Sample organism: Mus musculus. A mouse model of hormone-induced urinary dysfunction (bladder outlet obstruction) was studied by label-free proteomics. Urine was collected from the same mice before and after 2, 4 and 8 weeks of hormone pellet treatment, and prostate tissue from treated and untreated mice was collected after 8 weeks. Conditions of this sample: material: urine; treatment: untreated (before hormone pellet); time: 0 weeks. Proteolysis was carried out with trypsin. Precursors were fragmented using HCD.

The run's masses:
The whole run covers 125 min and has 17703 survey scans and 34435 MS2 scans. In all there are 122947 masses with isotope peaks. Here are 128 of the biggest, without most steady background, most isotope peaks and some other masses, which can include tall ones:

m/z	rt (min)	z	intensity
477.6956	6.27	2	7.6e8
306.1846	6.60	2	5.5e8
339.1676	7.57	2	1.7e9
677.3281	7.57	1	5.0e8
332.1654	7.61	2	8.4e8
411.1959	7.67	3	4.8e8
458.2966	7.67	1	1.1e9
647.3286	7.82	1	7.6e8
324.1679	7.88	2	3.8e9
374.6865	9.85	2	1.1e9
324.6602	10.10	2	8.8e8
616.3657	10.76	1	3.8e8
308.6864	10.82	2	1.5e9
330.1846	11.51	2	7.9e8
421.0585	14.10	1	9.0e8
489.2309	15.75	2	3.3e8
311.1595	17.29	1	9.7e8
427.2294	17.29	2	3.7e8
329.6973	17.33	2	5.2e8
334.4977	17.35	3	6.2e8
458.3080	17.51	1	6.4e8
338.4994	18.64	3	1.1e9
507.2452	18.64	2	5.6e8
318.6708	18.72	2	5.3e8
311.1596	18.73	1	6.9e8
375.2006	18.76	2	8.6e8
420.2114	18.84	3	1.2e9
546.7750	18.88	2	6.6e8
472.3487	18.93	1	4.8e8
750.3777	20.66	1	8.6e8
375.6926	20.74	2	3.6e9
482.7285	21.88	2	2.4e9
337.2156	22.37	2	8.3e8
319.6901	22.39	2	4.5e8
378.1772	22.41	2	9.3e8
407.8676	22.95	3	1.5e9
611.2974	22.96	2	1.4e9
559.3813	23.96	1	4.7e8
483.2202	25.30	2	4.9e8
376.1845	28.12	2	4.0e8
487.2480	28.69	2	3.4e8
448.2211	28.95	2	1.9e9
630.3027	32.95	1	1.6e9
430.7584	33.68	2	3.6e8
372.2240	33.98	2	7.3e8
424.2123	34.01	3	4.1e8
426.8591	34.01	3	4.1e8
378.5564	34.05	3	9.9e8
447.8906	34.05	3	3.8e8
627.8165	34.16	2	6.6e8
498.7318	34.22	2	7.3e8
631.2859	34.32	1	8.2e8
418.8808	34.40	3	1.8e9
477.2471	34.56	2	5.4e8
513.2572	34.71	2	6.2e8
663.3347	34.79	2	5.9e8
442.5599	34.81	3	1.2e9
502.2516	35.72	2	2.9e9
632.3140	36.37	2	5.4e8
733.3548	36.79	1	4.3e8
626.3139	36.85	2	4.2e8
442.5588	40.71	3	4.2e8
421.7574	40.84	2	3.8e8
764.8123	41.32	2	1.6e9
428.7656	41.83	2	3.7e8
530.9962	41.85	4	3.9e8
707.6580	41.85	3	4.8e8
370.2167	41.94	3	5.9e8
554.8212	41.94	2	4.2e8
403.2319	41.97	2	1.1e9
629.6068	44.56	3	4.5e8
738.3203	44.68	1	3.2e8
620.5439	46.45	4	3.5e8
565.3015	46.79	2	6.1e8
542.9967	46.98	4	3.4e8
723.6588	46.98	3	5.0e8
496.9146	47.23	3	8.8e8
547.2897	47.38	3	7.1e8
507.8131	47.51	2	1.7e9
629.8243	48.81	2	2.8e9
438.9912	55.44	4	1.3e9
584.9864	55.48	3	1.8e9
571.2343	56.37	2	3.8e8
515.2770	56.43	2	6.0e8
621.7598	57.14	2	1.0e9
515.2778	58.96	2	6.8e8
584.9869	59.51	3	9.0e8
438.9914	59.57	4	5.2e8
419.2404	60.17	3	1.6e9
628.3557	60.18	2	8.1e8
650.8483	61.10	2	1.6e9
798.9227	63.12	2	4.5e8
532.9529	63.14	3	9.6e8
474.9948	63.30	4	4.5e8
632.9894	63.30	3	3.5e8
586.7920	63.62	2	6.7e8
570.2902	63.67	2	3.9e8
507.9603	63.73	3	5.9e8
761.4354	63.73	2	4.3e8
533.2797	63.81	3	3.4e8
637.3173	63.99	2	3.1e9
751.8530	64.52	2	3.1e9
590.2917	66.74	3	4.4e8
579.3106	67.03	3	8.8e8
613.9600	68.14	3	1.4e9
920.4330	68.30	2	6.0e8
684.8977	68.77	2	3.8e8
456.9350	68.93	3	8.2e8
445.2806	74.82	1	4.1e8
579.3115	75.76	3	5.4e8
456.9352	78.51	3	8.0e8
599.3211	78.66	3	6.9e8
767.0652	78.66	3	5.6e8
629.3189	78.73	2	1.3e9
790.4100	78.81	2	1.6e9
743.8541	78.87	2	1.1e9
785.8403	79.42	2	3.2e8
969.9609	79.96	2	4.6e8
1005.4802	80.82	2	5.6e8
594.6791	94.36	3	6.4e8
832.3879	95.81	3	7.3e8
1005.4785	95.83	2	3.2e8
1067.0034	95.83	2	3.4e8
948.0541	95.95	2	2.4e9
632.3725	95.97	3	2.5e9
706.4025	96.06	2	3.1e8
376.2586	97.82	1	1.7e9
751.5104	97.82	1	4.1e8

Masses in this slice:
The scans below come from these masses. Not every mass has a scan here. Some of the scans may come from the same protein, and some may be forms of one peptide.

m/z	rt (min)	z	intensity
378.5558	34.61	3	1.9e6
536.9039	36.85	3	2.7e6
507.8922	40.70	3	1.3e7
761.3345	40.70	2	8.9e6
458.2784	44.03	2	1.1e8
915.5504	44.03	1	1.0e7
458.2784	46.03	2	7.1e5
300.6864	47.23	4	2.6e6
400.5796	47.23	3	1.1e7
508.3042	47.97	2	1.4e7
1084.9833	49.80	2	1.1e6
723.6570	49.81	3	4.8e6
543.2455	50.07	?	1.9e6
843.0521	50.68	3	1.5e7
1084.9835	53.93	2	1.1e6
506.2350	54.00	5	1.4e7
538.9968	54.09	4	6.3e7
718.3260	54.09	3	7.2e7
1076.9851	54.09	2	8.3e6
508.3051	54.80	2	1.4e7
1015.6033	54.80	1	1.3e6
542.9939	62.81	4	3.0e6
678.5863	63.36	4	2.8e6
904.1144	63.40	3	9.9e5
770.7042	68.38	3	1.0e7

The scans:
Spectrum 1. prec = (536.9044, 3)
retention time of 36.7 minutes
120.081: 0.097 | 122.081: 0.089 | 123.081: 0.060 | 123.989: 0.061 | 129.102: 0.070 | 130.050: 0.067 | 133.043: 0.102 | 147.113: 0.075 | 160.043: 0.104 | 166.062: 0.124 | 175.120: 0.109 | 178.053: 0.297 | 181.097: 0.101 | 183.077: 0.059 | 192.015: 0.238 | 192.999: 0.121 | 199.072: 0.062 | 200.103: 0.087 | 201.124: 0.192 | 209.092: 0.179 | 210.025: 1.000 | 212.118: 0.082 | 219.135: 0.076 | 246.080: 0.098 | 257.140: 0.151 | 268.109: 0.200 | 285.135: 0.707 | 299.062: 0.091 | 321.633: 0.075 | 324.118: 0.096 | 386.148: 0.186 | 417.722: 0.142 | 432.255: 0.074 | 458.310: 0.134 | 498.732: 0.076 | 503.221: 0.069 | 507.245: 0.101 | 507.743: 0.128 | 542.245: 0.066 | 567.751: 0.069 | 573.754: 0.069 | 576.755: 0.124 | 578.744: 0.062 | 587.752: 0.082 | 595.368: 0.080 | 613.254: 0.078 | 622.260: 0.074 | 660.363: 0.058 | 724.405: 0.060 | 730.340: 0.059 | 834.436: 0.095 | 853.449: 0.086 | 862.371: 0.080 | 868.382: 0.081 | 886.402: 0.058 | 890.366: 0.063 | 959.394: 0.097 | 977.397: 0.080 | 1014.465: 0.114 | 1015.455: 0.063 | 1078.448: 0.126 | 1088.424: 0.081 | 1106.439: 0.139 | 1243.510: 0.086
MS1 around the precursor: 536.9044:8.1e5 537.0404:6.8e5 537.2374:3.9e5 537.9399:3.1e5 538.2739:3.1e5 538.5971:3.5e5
Matches:
  FHTVRDEEC[Carbamidomethyl]SELS	80%
  something unlisted	20%
Explained peaks:
ion	m/z
immonium F	120.08
immonium C(cam)	133.04
y2-H2O	201.12
y2	219.14
a2	257.14
b2	285.14
b8-H2O++	498.73
b9-H2O++	578.74
b9++	587.75
b10-H2O++	622.26
b8	1014.47
y9-H2O	1106.44
b10-H2O	1243.51

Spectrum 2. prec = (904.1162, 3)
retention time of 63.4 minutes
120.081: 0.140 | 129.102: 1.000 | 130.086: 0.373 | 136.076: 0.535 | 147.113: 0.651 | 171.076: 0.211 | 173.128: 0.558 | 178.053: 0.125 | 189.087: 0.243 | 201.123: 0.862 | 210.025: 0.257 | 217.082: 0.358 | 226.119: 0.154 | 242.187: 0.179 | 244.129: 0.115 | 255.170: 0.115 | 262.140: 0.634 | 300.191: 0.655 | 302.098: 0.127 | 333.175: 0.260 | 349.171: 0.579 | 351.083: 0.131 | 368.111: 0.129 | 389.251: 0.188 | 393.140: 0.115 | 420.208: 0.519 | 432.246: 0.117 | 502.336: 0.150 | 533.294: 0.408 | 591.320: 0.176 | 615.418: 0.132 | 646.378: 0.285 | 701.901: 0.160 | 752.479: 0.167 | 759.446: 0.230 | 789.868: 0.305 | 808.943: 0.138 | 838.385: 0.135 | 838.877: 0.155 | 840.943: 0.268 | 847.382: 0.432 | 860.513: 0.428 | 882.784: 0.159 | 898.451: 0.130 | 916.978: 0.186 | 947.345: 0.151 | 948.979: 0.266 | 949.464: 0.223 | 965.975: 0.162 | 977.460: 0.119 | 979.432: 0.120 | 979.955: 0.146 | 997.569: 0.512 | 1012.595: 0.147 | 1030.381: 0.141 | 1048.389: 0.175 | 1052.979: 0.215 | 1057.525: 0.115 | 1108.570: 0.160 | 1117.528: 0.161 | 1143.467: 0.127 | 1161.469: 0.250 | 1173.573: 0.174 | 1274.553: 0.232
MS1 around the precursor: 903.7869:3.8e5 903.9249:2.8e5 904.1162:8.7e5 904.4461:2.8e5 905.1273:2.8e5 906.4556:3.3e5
Matches:
  SLVLKFHTVRDEEC[Carbamidomethyl]SELSM[Oxidation]VADK with an M+1 precursor	90%
Explained peaks:
ion	m/z
immonium F	120.08
y1-H2O	129.10
y1-NH3	130.09
y1	147.11
a2	173.13
b2	201.12
y2-H2O	244.13
y2	262.14
b3	300.19
y3	333.18
y4	432.25
b16++	965.98
y9-H2O	977.46

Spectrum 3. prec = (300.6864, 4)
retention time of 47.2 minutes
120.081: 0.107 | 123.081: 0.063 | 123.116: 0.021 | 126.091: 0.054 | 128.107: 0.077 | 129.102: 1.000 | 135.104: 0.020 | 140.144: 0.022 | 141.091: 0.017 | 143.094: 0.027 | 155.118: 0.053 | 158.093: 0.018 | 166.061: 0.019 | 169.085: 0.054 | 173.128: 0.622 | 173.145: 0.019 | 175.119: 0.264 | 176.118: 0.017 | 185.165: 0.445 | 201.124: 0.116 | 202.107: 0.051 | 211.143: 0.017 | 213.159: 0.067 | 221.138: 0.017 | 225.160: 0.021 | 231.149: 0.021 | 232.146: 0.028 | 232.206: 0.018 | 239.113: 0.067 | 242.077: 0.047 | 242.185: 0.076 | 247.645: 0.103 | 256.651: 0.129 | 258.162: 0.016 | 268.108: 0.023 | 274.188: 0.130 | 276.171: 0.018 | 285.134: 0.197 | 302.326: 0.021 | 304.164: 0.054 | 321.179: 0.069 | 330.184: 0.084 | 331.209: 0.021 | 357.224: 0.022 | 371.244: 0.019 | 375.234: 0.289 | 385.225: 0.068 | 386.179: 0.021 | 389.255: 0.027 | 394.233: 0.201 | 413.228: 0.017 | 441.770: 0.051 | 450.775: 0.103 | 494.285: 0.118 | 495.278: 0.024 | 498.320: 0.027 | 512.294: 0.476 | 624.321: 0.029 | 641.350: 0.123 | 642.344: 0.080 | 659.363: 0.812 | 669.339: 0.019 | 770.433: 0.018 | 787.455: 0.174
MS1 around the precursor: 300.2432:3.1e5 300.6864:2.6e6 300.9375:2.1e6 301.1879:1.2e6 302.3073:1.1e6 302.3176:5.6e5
Matches:
  SLVLKFHTVR	99%
Explained peaks:
ion	m/z
immonium F	120.08
y1-NH3	158.09
a2	173.13
y1	175.12
internal LV-CO	185.17
b2	201.12
internal LV	213.16
internal HT	239.11
internal LK	242.19
y4-H2O++	247.65
y4++	256.65
y2	274.19
internal KF	276.17
internal FH	285.13
y5-H2O++	321.18
y5++	330.18
y3-H2O	357.22
y3	375.23
y6-H2O++	385.23
internal LKF	389.26
y6++	394.23
internal KFH	413.23
y7-H2O++	441.77
y7++	450.78
y4-H2O	494.29
y4	512.29
y5-H2O	641.35
y5	659.36
y6-NH3	770.43
y6	787.46

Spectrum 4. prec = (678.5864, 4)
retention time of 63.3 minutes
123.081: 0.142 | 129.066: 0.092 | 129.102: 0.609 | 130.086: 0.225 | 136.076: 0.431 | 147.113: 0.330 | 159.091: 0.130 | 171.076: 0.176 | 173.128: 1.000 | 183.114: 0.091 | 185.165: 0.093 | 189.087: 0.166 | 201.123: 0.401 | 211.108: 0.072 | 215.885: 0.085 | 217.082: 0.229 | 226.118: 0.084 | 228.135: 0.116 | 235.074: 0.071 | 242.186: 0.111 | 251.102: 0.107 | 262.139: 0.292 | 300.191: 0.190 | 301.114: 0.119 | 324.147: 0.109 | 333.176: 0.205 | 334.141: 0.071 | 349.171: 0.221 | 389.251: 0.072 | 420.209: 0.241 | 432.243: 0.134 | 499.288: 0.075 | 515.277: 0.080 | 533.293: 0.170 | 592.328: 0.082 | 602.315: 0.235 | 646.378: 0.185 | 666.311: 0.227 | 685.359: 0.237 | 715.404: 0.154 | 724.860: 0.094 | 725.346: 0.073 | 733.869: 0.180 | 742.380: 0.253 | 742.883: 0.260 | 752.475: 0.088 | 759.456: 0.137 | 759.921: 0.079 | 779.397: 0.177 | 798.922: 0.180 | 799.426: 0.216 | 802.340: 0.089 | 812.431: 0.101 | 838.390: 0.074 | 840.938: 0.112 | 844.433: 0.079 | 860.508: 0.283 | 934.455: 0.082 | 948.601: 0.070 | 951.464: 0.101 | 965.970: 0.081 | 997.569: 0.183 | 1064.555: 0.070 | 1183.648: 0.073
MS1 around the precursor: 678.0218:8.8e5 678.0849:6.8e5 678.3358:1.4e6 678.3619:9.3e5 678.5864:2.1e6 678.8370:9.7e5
Matches:
  SLVLKFHTVRDEEC[Carbamidomethyl]SELSM[Oxidation]VADK with an M+2 precursor	90%
Explained peaks:
ion	m/z
y1-H2O	129.10
y1-NH3	130.09
y1	147.11
a2	173.13
b2-H2O	183.11
b2	201.12
y2	262.14
b3	300.19
y3	333.18
internal SM[Oxidation]V	334.14
internal LKF	389.25
y4	432.24
y6-CH4SO	602.32
y6	666.31
y7	779.40
b16++	965.97

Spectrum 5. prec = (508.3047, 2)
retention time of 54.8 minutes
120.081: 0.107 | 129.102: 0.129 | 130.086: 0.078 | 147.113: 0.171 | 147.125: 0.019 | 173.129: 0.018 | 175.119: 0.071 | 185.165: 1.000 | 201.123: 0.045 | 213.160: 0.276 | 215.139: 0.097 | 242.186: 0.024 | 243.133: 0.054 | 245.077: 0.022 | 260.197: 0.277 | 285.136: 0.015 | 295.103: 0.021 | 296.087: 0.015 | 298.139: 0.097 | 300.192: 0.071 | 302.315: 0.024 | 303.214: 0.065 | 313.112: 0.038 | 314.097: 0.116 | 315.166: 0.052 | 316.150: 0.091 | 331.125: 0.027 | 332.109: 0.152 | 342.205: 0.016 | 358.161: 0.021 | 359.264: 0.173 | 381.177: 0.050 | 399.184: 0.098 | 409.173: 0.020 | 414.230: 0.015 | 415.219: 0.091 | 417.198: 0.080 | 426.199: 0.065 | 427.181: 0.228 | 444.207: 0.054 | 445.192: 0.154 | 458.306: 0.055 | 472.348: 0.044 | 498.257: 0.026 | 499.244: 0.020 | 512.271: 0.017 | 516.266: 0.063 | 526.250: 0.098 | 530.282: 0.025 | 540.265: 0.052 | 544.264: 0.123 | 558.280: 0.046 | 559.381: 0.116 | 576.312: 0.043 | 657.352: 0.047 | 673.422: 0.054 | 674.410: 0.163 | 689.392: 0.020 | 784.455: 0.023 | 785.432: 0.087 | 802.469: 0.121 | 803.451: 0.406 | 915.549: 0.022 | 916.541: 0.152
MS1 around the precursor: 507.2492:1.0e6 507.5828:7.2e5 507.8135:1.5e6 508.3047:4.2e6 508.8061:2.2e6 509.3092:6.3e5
Matches:
  VLEN[Deamidated]SLVLK	99%
Explained peaks:
ion	m/z
y1-H2O	129.10
y1-NH3	130.09
y1	147.11
internal SL-CO	173.13
a2	185.17
internal SL	201.12
b2	213.16
internal LE-CO	215.14
y2-H2O	242.19
internal LE	243.13
internal EN[Deamidated]	245.08
y2	260.20
internal N[Deamidated]SL-H2O	298.14
internal SLV	300.19
internal EN[Deamidated]S-H2O	314.10
internal N[Deamidated]SL	316.15
internal EN[Deamidated]S	332.11
b3	342.21
internal LEN[Deamidated]	358.16
y3	359.26
internal N[Deamidated]SLV	415.22
internal LEN[Deamidated]S	445.19
y4	472.35
a5	516.27
b5-H2O	526.25
b5	544.26
y5	559.38
b6	657.35
y6	674.41
y7-H2O	785.43
y7	803.45
y8	916.54

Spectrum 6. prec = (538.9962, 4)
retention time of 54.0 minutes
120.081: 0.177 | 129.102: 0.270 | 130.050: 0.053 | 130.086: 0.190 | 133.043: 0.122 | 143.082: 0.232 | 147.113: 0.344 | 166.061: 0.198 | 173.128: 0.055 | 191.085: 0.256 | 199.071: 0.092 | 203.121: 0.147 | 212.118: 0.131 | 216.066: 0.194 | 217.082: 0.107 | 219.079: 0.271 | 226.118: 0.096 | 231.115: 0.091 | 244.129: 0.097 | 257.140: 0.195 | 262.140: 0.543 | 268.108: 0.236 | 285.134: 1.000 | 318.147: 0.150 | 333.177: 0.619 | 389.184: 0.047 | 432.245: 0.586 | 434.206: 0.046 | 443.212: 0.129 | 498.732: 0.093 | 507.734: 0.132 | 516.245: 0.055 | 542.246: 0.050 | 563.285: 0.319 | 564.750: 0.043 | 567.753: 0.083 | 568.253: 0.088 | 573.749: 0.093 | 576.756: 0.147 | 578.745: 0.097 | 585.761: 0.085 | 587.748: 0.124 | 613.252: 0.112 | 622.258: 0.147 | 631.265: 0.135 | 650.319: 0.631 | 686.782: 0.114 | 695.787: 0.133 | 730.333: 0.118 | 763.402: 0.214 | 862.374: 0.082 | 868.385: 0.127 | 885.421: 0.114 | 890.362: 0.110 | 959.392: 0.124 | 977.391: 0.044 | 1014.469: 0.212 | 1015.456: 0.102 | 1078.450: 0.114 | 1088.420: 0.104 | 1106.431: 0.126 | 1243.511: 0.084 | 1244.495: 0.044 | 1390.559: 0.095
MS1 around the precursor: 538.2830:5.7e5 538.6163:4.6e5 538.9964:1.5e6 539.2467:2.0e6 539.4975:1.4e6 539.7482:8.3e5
Matches:
  FHTVRDEEC[Carbamidomethyl]SELSMVADK	99%
Explained peaks:
ion	m/z
immonium F	120.08
y1-H2O	129.10
y1-NH3	130.09
immonium C(cam)	133.04
y1	147.11
internal SM-CO	191.09
internal SE-H2O	199.07
internal MV-CO	203.12
internal SE	217.08
internal SM	219.08
internal MV	231.12
y2-H2O	244.13
a2	257.14
y2	262.14
b2	285.13
internal SMV	318.15
y3	333.18
internal SMVA	389.18
y4	432.25
b7-H2O++	434.21
b7++	443.21
b8-H2O++	498.73
b8++	507.73
y5	563.29
b9-H2O++	578.75
b9++	587.75
b10-H2O++	622.26
b10++	631.27
y6	650.32
b11-H2O++	686.78
b11++	695.79
y7	763.40
b7	885.42
b8	1014.47
b10-H2O	1243.51
b10-NH3	1244.50
b11	1390.56

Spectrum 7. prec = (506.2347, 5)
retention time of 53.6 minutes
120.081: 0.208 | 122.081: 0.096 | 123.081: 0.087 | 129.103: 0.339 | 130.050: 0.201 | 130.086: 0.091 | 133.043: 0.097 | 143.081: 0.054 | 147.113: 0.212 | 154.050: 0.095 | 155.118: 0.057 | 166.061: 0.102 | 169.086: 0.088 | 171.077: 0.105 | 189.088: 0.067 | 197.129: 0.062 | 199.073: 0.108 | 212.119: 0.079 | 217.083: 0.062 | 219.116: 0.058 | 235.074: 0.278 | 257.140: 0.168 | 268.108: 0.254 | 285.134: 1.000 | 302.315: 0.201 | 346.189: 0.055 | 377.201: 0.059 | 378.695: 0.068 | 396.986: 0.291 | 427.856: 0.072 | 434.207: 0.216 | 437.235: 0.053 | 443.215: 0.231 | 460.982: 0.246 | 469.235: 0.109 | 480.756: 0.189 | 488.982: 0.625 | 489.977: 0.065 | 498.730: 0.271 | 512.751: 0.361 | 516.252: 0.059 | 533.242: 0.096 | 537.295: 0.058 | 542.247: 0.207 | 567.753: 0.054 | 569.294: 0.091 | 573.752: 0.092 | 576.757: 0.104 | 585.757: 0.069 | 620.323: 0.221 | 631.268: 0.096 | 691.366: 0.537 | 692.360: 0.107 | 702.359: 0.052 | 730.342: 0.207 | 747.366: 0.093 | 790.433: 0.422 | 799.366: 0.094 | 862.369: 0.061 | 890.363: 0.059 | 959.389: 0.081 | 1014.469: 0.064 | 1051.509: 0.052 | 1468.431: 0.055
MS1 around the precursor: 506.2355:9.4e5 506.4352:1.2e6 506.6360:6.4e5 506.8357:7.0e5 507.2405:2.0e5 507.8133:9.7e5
Compared with scan 6, the neutral mass is about 374.18 Da heavier. Recurring here: scan 6's b2, b7++, b8, b10++ and y1.
Matches:
  FHTVRDEEC[Carbamidomethyl]SELSM[Oxidation]VADKTEK	99%
Explained peaks:
ion	m/z
immonium F	120.08
y1-H2O	129.10
y1-NH3	130.09
immonium C(cam)	133.04
y1	147.11
internal SE-CO	189.09
internal SE-H2O	199.07
internal SE	217.08
internal SM[Oxidation]	235.07
a2	257.14
b2	285.13
y6++	346.19
y3	377.20
b6++	378.70
b7-H2O++	434.21
y8-CH4SO++	437.24
b7++	443.22
y8++	469.24
y9-CH4SO++	480.76
b8-H2O++	498.73
y9++	512.75
y10-CH4SO++	537.30
y10++	569.29
y5	620.32
b10++	631.27
y6	691.37
y7	790.43
b8	1014.47

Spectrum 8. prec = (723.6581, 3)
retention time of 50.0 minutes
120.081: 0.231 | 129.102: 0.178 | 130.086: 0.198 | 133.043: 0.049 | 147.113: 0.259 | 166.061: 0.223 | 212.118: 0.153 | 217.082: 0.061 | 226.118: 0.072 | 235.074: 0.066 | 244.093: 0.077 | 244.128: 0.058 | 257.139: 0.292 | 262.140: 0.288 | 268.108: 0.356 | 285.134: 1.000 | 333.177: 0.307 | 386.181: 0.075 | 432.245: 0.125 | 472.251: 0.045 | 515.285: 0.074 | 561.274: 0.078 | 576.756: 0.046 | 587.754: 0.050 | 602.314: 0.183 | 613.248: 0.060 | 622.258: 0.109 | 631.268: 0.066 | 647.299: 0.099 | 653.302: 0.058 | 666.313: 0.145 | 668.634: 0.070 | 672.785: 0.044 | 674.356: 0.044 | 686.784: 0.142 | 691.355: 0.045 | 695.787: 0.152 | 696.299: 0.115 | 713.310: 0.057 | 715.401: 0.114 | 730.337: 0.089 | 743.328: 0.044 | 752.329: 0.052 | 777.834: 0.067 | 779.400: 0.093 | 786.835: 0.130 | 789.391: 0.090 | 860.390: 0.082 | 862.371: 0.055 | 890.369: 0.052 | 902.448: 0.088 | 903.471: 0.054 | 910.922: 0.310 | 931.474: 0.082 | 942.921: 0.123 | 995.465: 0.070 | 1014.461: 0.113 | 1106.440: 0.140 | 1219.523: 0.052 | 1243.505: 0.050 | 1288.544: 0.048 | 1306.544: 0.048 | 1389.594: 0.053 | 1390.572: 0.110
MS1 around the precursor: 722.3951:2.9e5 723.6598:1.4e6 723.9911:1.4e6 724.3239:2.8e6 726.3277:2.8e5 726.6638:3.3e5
Relative to scan 6, the neutral mass is about 16.00 Da heavier. Shared peaks include that scan's b9++, b10++, b11, b11++, y1, y2, y3 and y4. Shifted by that mass: scan 6's y6 to 666.31, y7 to 779.40.
Matches:
  FHTVRDEEC[Carbamidomethyl]SELSM[Oxidation]VADK	99%
Explained peaks:
ion	m/z
immonium F	120.08
y1-H2O	129.10
y1-NH3	130.09
immonium C(cam)	133.04
y1	147.11
internal SE	217.08
internal SM[Oxidation]	235.07
y2-H2O	244.13
a2	257.14
y2	262.14
b2	285.13
y3	333.18
b3	386.18
y4	432.25
internal TVRD	472.25
y5-CH4SO	515.29
y5-H2O	561.27
b9++	587.75
y6-CH4SO	602.31
b10-H2O++	622.26
b10++	631.27
y6	666.31
b11-H2O++	686.78
b11++	695.79
y7-CH4SO	715.40
b12-H2O++	743.33
b12++	752.33
y7	779.40
b13-H2O++	786.84
y16-CH4SO++	910.92
y9-CH4SO	931.47
y16++	942.92
y9	995.47
b8	1014.46
b10-H2O	1243.51
b11	1390.57

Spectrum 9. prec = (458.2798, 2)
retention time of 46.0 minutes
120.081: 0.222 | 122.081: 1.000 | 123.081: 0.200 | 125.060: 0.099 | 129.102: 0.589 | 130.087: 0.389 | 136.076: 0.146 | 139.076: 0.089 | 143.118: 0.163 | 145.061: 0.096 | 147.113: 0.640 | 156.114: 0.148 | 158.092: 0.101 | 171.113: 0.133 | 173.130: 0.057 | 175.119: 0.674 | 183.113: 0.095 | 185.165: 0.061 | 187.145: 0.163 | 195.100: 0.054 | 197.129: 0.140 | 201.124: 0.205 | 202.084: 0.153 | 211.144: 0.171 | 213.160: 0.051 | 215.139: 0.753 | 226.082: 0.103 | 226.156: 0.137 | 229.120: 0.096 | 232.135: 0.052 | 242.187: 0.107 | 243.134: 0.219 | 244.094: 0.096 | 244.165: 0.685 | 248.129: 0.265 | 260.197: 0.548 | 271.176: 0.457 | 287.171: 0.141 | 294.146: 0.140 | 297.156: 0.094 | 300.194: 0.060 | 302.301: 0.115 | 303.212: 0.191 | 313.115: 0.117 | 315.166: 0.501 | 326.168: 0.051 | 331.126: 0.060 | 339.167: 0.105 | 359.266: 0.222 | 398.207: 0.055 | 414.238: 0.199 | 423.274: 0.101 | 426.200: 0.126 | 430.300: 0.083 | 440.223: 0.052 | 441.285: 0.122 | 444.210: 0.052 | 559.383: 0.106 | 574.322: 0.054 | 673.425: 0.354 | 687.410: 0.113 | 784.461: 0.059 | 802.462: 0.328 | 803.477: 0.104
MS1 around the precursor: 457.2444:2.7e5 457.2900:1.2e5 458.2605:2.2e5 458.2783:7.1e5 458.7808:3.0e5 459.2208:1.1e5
Against scan 5, this peptide measures about 100.05 Da lighter. Recurring here: that scan's y1, y2, y3 and y5. Moved by the same mass: that scan's b5 to 444.21 (b4 here).
Matches:
  LENSLVLK	99%
Explained peaks:
ion	m/z
y1-H2O	129.10
y1-NH3	130.09
y1	147.11
a2	215.14
y2-H2O	242.19
b2	243.13
y2	260.20
internal NSL-H2O	297.16
internal SLV	300.19
internal ENS-H2O	313.12
internal NSL	315.17
internal ENS	331.13
b3-H2O	339.17
y3	359.27
internal NSLV	414.24
b4-H2O	426.20
b4	444.21
y5	559.38
y6	673.43
y7-H2O	784.46
y7	802.46

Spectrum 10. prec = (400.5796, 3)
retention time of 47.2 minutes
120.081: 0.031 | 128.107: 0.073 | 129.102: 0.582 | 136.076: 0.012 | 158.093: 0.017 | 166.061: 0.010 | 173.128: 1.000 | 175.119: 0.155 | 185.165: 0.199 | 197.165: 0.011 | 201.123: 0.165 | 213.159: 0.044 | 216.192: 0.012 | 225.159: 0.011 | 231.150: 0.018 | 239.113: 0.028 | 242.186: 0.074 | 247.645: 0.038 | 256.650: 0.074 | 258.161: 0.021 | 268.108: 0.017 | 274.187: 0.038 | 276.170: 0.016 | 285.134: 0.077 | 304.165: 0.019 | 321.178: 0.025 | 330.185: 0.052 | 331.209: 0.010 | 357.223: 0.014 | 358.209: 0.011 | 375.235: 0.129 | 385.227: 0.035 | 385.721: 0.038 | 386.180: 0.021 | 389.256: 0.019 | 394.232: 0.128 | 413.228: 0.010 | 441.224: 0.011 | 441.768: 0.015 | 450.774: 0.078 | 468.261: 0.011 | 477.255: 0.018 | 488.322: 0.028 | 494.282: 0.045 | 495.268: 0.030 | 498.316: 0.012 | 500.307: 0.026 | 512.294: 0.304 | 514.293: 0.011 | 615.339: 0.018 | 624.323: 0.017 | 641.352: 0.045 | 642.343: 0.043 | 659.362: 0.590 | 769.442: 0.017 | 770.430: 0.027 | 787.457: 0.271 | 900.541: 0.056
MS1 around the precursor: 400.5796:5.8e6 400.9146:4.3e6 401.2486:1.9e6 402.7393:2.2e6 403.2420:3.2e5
The same neutral mass as scan 3, in a different charge state and at about the same time. Shared peaks include that scan's y3, y4, y4++, y5, y5++, y6, y6++ and y7++.
Matches:
  SLVLKFHTVR	99%
Explained peaks:
ion	m/z
immonium F	120.08
y1-NH3	158.09
a2	173.13
y1	175.12
internal LV-CO	185.17
b2	201.12
internal LV	213.16
internal HT	239.11
internal LK	242.19
y4-H2O++	247.65
y4++	256.65
y2	274.19
internal KF	276.17
internal FH	285.13
y5-H2O++	321.18
y5++	330.19
y3-H2O	357.22
y3-NH3	358.21
y3	375.24
y6-H2O++	385.23
y6-NH3++	385.72
internal FHT	386.18
internal LKF	389.26
y6++	394.23
internal KFH	413.23
y7-H2O++	441.77
y7++	450.77
internal VLKF	488.32
y4-H2O	494.28
y4-NH3	495.27
y8++	500.31
y4	512.29
y5-H2O	641.35
y5	659.36
y6-H2O	769.44
y6-NH3	770.43
y6	787.46
y7	900.54

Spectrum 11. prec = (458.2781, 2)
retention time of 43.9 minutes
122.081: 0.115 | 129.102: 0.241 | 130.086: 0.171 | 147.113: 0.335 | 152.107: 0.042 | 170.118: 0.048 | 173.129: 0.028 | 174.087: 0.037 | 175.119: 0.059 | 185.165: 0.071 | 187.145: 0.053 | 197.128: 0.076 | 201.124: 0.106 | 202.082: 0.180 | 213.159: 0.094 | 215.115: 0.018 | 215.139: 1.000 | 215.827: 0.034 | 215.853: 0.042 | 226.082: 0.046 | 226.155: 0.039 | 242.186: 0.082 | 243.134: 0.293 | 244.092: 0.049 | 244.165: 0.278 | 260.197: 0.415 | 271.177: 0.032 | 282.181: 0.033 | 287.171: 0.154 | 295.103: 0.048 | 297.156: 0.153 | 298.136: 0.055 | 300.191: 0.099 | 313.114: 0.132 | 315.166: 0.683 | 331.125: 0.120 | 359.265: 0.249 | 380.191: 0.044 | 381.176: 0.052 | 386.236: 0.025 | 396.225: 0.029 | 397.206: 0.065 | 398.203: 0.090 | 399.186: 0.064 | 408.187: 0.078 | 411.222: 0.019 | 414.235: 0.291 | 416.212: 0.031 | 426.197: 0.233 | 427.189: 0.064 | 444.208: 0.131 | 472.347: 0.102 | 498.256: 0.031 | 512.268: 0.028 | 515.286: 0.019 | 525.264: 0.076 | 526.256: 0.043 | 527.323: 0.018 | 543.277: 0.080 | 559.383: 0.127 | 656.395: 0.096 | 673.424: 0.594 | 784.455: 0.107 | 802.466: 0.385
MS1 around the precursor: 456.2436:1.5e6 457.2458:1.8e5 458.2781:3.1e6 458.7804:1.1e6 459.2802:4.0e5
The same precursor as scan 9, but 2 min earlier. Recurring here: scan 9's b2, b4, y1, y2, y3, y5, y6 and y7.
Matches:
  LENSLVLK	99%
Explained peaks:
ion	m/z
y1-H2O	129.10
y1-NH3	130.09
y1	147.11
internal SL-CO	173.13
internal NS-CO	174.09
internal LV-CO	185.17
internal SL	201.12
internal NS	202.08
internal LV	213.16
a2	215.14
internal EN-H2O	226.08
y2-H2O	242.19
b2	243.13
internal EN	244.09
y2	260.20
internal SLV-H2O	282.18
internal NSL-H2O	297.16
internal SLV	300.19
internal ENS-H2O	313.11
internal NSL	315.17
internal ENS	331.13
y3	359.27
internal NSLV	414.24
a4	416.21
b4-H2O	426.20
b4	444.21
y4	472.35
y5	559.38
y6-NH3	656.40
y6	673.42
y7-H2O	784.46
y7	802.47

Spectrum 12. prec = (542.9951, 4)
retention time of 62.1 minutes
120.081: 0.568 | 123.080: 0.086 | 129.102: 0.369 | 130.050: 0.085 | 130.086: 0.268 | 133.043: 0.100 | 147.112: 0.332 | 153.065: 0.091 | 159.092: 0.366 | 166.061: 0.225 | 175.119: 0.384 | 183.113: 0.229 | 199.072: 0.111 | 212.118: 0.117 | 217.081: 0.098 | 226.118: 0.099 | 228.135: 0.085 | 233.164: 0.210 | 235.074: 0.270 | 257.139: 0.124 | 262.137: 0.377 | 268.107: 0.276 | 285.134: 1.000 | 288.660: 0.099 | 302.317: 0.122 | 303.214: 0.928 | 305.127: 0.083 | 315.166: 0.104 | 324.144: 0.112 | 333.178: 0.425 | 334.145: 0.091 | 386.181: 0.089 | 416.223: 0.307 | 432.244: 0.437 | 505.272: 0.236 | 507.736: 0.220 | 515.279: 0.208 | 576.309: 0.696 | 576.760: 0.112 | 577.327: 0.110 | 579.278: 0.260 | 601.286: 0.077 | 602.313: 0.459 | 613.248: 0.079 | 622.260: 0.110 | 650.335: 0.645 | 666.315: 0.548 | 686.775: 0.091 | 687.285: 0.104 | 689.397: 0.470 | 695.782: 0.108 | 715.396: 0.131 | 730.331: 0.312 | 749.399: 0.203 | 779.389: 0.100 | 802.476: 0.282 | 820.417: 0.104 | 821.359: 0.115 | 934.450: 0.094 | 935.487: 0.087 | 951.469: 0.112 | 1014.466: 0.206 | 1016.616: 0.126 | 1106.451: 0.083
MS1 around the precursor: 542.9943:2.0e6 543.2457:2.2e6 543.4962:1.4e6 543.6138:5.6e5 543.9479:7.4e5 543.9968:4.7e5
The same neutral mass as scan 8, in a different charge state, but 12 min later. Shared peaks include scan 8's b8, b11++, y1, y2, y3, y4, y6 and y7.
Matches:
  FHTVRDEEC[Carbamidomethyl]SELSM[Oxidation]VADK	99%
Explained peaks:
ion	m/z
immonium F	120.08
y1-H2O	129.10
y1-NH3	130.09
immonium C(cam)	133.04
y1	147.11
a2	257.14
y2	262.14
b2	285.13
y3-H2O	315.17
y3	333.18
b3	386.18
y4	432.24
b8++	507.74
y5-CH4SO	515.28
y5	579.28
y6-CH4SO	602.31
b10-H2O++	622.26
y6	666.32
b11-H2O++	686.78
b11-NH3++	687.29
b11++	695.78
y7-CH4SO	715.40
y7	779.39
b8	1014.47

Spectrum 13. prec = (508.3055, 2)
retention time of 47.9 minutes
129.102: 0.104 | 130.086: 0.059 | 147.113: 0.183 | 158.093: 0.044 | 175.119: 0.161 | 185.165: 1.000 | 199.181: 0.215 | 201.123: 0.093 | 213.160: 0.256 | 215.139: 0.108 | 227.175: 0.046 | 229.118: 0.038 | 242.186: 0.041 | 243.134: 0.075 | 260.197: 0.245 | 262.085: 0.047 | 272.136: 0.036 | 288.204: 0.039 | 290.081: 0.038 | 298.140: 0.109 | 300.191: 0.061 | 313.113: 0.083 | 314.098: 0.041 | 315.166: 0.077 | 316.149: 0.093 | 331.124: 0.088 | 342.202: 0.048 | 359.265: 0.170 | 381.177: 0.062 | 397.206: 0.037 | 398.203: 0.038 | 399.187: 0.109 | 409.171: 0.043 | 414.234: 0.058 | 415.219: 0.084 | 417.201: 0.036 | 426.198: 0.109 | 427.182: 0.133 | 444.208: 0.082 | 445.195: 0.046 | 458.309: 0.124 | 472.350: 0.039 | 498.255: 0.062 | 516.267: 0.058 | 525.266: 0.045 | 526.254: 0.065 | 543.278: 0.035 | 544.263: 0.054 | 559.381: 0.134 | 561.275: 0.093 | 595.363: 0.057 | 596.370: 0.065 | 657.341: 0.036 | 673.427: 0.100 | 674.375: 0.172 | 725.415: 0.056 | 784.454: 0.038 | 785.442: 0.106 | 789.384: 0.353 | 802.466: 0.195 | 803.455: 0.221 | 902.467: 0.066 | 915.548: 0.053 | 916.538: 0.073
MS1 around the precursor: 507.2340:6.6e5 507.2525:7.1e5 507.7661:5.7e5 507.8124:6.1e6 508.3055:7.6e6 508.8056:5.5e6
Matches:
  VLENSLVLK with an M+1 precursor	50%
  VLEN[Deamidated]SLVLK	35%
  something unlisted	15%
Explained peaks for the first candidate:
ion	m/z
y1-H2O	129.10
y1-NH3	130.09
y1	147.11
a2	185.17
internal SL	201.12
b2	213.16
internal LE-CO	215.14
y2-H2O	242.19
internal LE	243.13
y2	260.20
internal SLV	300.19
internal ENS-H2O	313.11
internal NSL	315.17
internal ENS	331.12
b3	342.20
y3	359.27
internal NSLV	414.23
internal LENS	444.21
y4	472.35
b5-H2O	525.27
b5-NH3	526.25
b5	543.28
y5	559.38
y6	673.43
y7-H2O	784.45
y7-NH3	785.44
y7	802.47
y8	915.55

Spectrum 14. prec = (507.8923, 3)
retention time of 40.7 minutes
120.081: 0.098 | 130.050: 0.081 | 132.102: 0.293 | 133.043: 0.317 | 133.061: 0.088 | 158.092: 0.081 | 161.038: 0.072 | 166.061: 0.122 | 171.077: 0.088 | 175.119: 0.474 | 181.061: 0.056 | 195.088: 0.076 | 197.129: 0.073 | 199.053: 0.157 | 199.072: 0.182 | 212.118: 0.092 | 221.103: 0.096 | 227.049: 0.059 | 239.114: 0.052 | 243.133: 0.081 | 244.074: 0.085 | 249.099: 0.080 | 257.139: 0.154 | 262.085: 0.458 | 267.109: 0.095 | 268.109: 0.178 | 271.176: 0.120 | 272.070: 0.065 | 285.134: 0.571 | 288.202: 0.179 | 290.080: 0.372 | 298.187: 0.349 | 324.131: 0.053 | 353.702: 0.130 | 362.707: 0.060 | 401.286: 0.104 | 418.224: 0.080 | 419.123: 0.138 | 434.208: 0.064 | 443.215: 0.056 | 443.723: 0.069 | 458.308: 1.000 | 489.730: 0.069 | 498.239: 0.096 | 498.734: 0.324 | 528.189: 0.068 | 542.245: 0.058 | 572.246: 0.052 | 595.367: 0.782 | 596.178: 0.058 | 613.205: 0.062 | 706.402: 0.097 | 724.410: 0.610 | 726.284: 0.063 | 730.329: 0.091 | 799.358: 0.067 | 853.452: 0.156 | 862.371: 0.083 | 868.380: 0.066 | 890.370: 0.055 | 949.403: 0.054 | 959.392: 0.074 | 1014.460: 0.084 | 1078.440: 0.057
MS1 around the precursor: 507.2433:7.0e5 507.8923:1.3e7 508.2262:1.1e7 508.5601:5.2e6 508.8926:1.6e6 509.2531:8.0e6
Relative to scan 6, this peptide measures about 631.30 Da lighter. Shared peaks include scan 6's b2, b7++ and b8. Moved by the same mass: scan 6's y7 to 132.10 (y1 here).
Matches:
  FHTVRDEEC[Carbamidomethyl]SEL	85%
  something unlisted	15%
Explained peaks:
ion	m/z
immonium F	120.08
y1	132.10
immonium C(cam)	133.04
y2-H2O	243.13
a2	257.14
b2	285.13
b7-H2O++	434.21
b7++	443.22
b8-H2O++	498.73
b8	1014.46

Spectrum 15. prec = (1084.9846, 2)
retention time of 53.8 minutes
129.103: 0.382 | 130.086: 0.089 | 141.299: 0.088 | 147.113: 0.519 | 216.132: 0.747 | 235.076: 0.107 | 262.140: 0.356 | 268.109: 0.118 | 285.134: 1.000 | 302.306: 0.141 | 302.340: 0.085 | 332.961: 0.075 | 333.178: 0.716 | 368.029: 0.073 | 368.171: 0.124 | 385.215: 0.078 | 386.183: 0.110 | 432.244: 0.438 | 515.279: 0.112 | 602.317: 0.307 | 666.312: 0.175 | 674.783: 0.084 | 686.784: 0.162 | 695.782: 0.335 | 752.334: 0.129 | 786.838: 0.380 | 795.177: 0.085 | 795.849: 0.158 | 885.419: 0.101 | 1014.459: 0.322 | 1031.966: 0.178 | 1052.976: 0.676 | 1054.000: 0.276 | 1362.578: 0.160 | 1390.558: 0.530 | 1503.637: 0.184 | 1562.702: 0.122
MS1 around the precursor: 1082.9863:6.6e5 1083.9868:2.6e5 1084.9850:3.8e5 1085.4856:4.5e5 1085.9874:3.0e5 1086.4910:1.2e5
The same neutral mass as scan 8, in a different charge state, but 4 min later. Recurring here: scan 8's b11, b11++, b12++, y1, y2, y3, y4 and y6.
Matches:
  FHTVRDEEC[Carbamidomethyl]SELSM[Oxidation]VADK	99%
Explained peaks:
ion	m/z
y1-H2O	129.10
y1-NH3	130.09
y1	147.11
internal SM[Oxidation]	235.08
y2	262.14
b2	285.13
y3	333.18
b3-H2O	368.17
b3	386.18
y4	432.24
y5-CH4SO	515.28
y6-CH4SO	602.32
y6	666.31
b11-H2O++	686.78
b11++	695.78
b12++	752.33
b13-H2O++	786.84
b13++	795.85
b7	885.42
b8	1014.46
precursor-CH4SO++	1052.98
a11	1362.58
b11	1390.56
b12	1503.64

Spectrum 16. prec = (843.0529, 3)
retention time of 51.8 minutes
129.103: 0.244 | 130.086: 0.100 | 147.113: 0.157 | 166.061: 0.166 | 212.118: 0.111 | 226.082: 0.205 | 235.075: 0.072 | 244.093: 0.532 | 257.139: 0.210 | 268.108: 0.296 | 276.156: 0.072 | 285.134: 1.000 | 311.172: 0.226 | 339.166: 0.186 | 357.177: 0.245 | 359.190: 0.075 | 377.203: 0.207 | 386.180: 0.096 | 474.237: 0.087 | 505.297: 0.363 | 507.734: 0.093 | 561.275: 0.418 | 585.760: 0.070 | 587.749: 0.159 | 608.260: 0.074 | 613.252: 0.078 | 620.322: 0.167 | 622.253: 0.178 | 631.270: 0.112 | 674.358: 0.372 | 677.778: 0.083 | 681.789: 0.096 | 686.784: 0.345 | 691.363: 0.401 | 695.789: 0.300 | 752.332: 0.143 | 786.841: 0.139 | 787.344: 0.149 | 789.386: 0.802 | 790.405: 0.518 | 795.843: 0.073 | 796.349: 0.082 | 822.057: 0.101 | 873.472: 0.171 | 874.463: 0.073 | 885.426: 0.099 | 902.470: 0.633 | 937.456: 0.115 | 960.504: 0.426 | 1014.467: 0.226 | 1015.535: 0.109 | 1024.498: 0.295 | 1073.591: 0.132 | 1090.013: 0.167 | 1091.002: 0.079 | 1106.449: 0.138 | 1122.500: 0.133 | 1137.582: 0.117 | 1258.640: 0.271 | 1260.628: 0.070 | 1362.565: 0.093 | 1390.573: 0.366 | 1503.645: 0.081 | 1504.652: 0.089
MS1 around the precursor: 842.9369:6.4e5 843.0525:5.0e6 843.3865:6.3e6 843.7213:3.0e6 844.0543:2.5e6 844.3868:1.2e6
The same neutral mass as scan 7, in a different charge state, but 2 min earlier. Shared peaks include scan 7's b2, b8, b10++, y1, y3, y5 and y6.
Matches:
  FHTVRDEEC[Carbamidomethyl]SELSM[Oxidation]VADKTEK	99%
Explained peaks:
ion	m/z
y1-H2O	129.10
y1-NH3	130.09
y1	147.11
internal SM[Oxidation]	235.08
a2	257.14
y2	276.16
b2	285.13
y3-H2O	359.19
y3	377.20
b3	386.18
y4	505.30
b8++	507.73
b9++	587.75
y5	620.32
b10-H2O++	622.25
b10++	631.27
b11-H2O++	686.78
y6	691.36
b11++	695.79
b12++	752.33
b13-H2O++	786.84
b13-NH3++	787.34
b13++	795.84
b13++ 13C	796.35
y8-CH4SO	873.47
b7	885.43
y8	937.46
y9-CH4SO	960.50
b8	1014.47
y9	1024.50
y10-CH4SO	1073.59
y10	1137.58
a11	1362.57
b11	1390.57
b12	1503.65
b12 13C	1504.65

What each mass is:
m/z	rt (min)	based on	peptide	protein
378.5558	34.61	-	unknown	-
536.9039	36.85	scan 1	FHTVRDEEC[Carbamidomethyl]SELS (uncertain)	Mup11 (or a close relative), if the peptide is right
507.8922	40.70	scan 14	FHTVRDEEC[Carbamidomethyl]SEL	Mup11 (or a close relative)
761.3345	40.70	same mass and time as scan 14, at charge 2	FHTVRDEEC[Carbamidomethyl]SEL	Mup11 (or a close relative)
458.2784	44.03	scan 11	LENSLVLK	Mup11 (or a close relative)
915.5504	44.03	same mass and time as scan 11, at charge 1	LENSLVLK	Mup11 (or a close relative)
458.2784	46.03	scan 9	LENSLVLK	Mup11 (or a close relative)
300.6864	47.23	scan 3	SLVLKFHTVR	Mup11 (or a close relative)
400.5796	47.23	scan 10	SLVLKFHTVR	Mup11 (or a close relative)
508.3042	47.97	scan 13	VLENSLVLK with an M+1 precursor (uncertain)	Mup11 (or a close relative)
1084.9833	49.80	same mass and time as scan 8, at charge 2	FHTVRDEEC[Carbamidomethyl]SELSM[Oxidation]VADK	Mup11 (or a close relative)
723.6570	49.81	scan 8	FHTVRDEEC[Carbamidomethyl]SELSM[Oxidation]VADK	Mup11 (or a close relative)
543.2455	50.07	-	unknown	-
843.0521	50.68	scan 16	FHTVRDEEC[Carbamidomethyl]SELSM[Oxidation]VADKTEK	Mup11 (or a close relative)
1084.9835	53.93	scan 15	FHTVRDEEC[Carbamidomethyl]SELSM[Oxidation]VADK	Mup11 (or a close relative)
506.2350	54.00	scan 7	FHTVRDEEC[Carbamidomethyl]SELSM[Oxidation]VADKTEK	Mup11 (or a close relative)
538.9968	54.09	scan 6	FHTVRDEEC[Carbamidomethyl]SELSMVADK	Mup11 (or a close relative)
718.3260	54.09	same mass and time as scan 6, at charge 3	FHTVRDEEC[Carbamidomethyl]SELSMVADK	Mup11 (or a close relative)
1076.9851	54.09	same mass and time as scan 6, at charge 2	FHTVRDEEC[Carbamidomethyl]SELSMVADK	Mup11 (or a close relative)
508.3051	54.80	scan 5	VLEN[Deamidated]SLVLK	Mup11 (or a close relative)
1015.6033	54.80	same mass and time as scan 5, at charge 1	VLEN[Deamidated]SLVLK	Mup11 (or a close relative)
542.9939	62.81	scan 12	FHTVRDEEC[Carbamidomethyl]SELSM[Oxidation]VADK	Mup11 (or a close relative)
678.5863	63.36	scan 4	SLVLKFHTVRDEEC[Carbamidomethyl]SELSM[Oxidation]VADK with an M+2 precursor	Mup11 (or a close relative)
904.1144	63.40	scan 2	SLVLKFHTVRDEEC[Carbamidomethyl]SELSM[Oxidation]VADK with an M+1 precursor	Mup11 (or a close relative)
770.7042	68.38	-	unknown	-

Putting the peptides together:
- Scans 2, 3, 4, 5, 6, 7, 8, 9, 10, 11, 12, 13, 14, 15 and 16: 7 peptides of Major urinary protein 11 (Mup11, P04938). These scans cover residues 66-95 of its 181 residues. Each could also come from a close relative. Scan 1 may belong here too.